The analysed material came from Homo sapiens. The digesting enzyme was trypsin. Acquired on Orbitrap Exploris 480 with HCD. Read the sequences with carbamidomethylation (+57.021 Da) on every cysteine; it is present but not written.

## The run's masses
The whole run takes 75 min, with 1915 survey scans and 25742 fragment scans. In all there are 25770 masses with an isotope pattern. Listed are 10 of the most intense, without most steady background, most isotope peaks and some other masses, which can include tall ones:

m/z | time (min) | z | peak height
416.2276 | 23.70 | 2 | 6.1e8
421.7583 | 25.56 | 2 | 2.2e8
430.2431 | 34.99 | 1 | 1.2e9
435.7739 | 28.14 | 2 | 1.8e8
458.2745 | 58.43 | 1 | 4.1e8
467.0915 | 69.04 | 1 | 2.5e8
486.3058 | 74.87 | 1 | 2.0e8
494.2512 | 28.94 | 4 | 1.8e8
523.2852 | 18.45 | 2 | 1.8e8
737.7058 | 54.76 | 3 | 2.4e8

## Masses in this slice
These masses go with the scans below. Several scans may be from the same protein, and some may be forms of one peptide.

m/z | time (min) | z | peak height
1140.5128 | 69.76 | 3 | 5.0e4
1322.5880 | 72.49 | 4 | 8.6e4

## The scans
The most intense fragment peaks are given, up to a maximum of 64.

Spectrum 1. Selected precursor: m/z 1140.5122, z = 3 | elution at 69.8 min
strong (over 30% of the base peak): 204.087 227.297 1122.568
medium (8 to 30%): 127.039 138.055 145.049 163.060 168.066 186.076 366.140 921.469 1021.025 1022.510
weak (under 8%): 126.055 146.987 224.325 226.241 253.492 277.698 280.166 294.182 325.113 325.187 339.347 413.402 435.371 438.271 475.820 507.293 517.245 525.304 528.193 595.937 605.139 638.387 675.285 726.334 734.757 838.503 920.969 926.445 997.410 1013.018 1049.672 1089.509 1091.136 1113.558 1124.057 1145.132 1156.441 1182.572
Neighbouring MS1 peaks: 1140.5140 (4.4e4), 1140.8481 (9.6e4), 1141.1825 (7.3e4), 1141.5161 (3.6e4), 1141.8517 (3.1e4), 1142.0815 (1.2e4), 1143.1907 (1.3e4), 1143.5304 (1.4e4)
Fragment annotation: 294.182 is y2 +FK; 726.334 is y6; 926.445 is y8 +SL; 1089.509 is y9 +Y; 920.969 is y16++; 525.304 is b5; 638.387 is b6 +I; 838.503 is b8 +SL; 280.166 is b3-H2O; 507.293 is b5-H2O; 138.055 is HexNAc fragment oxonium; 168.066 is HexNAc-2H2O oxonium; 186.076 is HexNAc-H2O oxonium; 204.087 is HexNAc oxonium; 366.140 is HexHexNAc oxonium; 528.193 is Hex2HexNAc oxonium; 1021.025 is Y0++; 1122.568 is Y1++; 325.187 is int. PIN; 438.271 is int. PINI; 921.469 is y16++ isotope
Suggested sequence: LSPINISLNYSLDESTFK with an N-glycan of composition HexNAc2Hex6 (+1378.476 Da) (unlocalised) [high]
Source protein: Integrin alpha-8 (ITGA8, P53708)

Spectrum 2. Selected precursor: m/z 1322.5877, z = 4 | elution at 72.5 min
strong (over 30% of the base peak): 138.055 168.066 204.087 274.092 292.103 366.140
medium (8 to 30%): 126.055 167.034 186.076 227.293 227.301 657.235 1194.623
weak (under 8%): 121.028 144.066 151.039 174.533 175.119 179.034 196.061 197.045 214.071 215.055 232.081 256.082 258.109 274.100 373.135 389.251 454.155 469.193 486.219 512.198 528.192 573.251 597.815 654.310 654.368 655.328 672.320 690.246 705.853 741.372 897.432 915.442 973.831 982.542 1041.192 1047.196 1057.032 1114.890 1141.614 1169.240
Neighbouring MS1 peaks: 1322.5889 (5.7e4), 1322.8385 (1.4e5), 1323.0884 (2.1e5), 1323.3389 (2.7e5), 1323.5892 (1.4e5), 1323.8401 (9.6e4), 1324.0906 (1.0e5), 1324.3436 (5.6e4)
Fragment annotation: 175.119 is y1 +R; 389.251 is y3 +TI; 654.368 is y5 +HQ; 982.542 is y8 +SLQ; 1194.623 is y10 +PD; 597.815 is y10++; 655.328 is y11++ +D; 705.853 is y12++ +T; 741.372 is y13++ +A; 258.109 is b2 +QE; 373.135 is b3 +D; 486.219 is b4 +L; 573.251 is b5 +S; 672.320 is b6 +V; 915.442 is b9 +GSV; 1141.614 is b11 +LL; 469.193 is b4-NH3; 654.310 is b6-H2O; 897.432 is b9-H2O; 138.055 is HexNAc fragment oxonium; 144.066 is HexNAc fragment oxonium; 168.066 is HexNAc-2H2O oxonium; 186.076 is HexNAc-H2O oxonium; 204.087 is HexNAc oxonium; 274.092 is NeuAc-H2O oxonium; 292.103 is NeuAc oxonium; 366.140 is HexHexNAc oxonium; 512.198 is HexHexNAcFuc oxonium; 528.192 is Hex2HexNAc oxonium; 657.235 is HexHexNAcNeuAc oxonium; 1047.196 is Y1+++; 1114.890 is Y2+++
Suggested sequence: QEDLSVGSVLLTVN(HexNAc4Hex5Fuc1NeuAc2)ATDPDSLQHQTIR [high]
Source protein: Cadherin-13 (CDH13, P55290)

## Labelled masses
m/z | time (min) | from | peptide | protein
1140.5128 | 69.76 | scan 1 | LSPINISLNYSLDESTFK, carrying an N-glycan of composition HexNAc2Hex6 (+1378.476 Da) at an undetermined site | ITGA8
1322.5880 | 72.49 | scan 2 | QEDLSVGSVLLTVN(HexNAc4Hex5Fuc1NeuAc2)ATDPDSLQHQTIR | CDH13